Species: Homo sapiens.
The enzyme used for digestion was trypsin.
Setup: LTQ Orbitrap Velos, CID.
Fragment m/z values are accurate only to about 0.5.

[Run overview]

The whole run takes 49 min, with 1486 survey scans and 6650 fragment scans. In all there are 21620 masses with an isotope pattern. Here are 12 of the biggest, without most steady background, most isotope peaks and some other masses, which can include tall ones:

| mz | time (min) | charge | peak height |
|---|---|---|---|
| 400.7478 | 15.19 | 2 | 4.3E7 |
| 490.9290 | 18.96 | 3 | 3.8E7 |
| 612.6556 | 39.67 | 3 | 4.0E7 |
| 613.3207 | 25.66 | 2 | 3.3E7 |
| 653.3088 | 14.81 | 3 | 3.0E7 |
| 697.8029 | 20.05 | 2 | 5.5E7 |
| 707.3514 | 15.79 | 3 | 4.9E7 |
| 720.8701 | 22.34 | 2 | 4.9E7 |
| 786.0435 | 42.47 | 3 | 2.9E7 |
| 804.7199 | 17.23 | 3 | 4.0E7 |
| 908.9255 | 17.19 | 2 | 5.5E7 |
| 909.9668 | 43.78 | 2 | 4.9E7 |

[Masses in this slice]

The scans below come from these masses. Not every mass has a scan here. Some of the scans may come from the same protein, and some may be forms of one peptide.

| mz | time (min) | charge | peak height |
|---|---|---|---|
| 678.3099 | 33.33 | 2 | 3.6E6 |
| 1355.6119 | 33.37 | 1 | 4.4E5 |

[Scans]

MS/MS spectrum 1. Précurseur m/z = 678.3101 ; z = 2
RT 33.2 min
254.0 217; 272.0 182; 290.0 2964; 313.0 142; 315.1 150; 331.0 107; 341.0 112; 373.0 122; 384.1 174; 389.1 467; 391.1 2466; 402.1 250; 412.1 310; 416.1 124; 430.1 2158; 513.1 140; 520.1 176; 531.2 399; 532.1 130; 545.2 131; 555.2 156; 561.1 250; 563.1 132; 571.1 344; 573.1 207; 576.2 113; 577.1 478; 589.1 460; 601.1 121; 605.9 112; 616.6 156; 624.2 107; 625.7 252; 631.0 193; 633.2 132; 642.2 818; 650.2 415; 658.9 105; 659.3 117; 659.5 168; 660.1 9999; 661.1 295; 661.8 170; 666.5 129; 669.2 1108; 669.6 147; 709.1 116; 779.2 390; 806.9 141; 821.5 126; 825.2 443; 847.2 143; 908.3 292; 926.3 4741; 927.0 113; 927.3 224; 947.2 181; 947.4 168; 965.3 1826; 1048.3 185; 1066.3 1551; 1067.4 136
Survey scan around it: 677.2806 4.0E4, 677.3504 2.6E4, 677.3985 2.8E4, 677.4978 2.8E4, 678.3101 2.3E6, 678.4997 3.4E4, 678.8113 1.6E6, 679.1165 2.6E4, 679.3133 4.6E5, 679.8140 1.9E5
Assignment: DASGVTFTWTPSS
Certainty: 99%
Lower-ranked matches: none close
Protein: Immunoglobulin heavy constant alpha 1 (IGHA1, P01876)
Labelled peaks:
m/z 660.1: b7-H2O+
m/z 926.3: y8+
m/z 290.0: y3+
m/z 391.1: y4+
m/z 430.1: b5+
m/z 965.3: b9+
m/z 1066.3: b10+
m/z 669.2: parent-H2O++
m/z 577.1: y5+
m/z 825.2: y7+
m/z 650.2: a7+
m/z 531.2: b6+
m/z 779.2: b8+
m/z 412.1: b5-H2O+
m/z 661.1: b7-H2O+ M+1
m/z 908.3: y8-H2O+
m/z 402.1: a5+
m/z 1067.4: b10+ M+1
m/z 532.1: b6+ M+1

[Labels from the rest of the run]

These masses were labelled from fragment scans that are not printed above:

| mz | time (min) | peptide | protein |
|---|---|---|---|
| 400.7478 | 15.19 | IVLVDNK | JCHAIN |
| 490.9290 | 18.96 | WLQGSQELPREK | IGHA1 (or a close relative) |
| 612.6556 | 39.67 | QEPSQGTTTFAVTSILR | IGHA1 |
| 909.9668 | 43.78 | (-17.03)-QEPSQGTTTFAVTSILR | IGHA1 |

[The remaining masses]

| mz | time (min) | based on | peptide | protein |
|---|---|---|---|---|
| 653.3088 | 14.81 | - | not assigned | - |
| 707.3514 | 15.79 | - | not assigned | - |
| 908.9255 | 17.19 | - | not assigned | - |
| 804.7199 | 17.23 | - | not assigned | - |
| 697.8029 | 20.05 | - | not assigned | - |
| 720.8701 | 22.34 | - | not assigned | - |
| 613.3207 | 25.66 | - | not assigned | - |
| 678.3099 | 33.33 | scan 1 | DASGVTFTWTPSS | IGHA1 |
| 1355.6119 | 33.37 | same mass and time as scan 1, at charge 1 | DASGVTFTWTPSS | IGHA1 |
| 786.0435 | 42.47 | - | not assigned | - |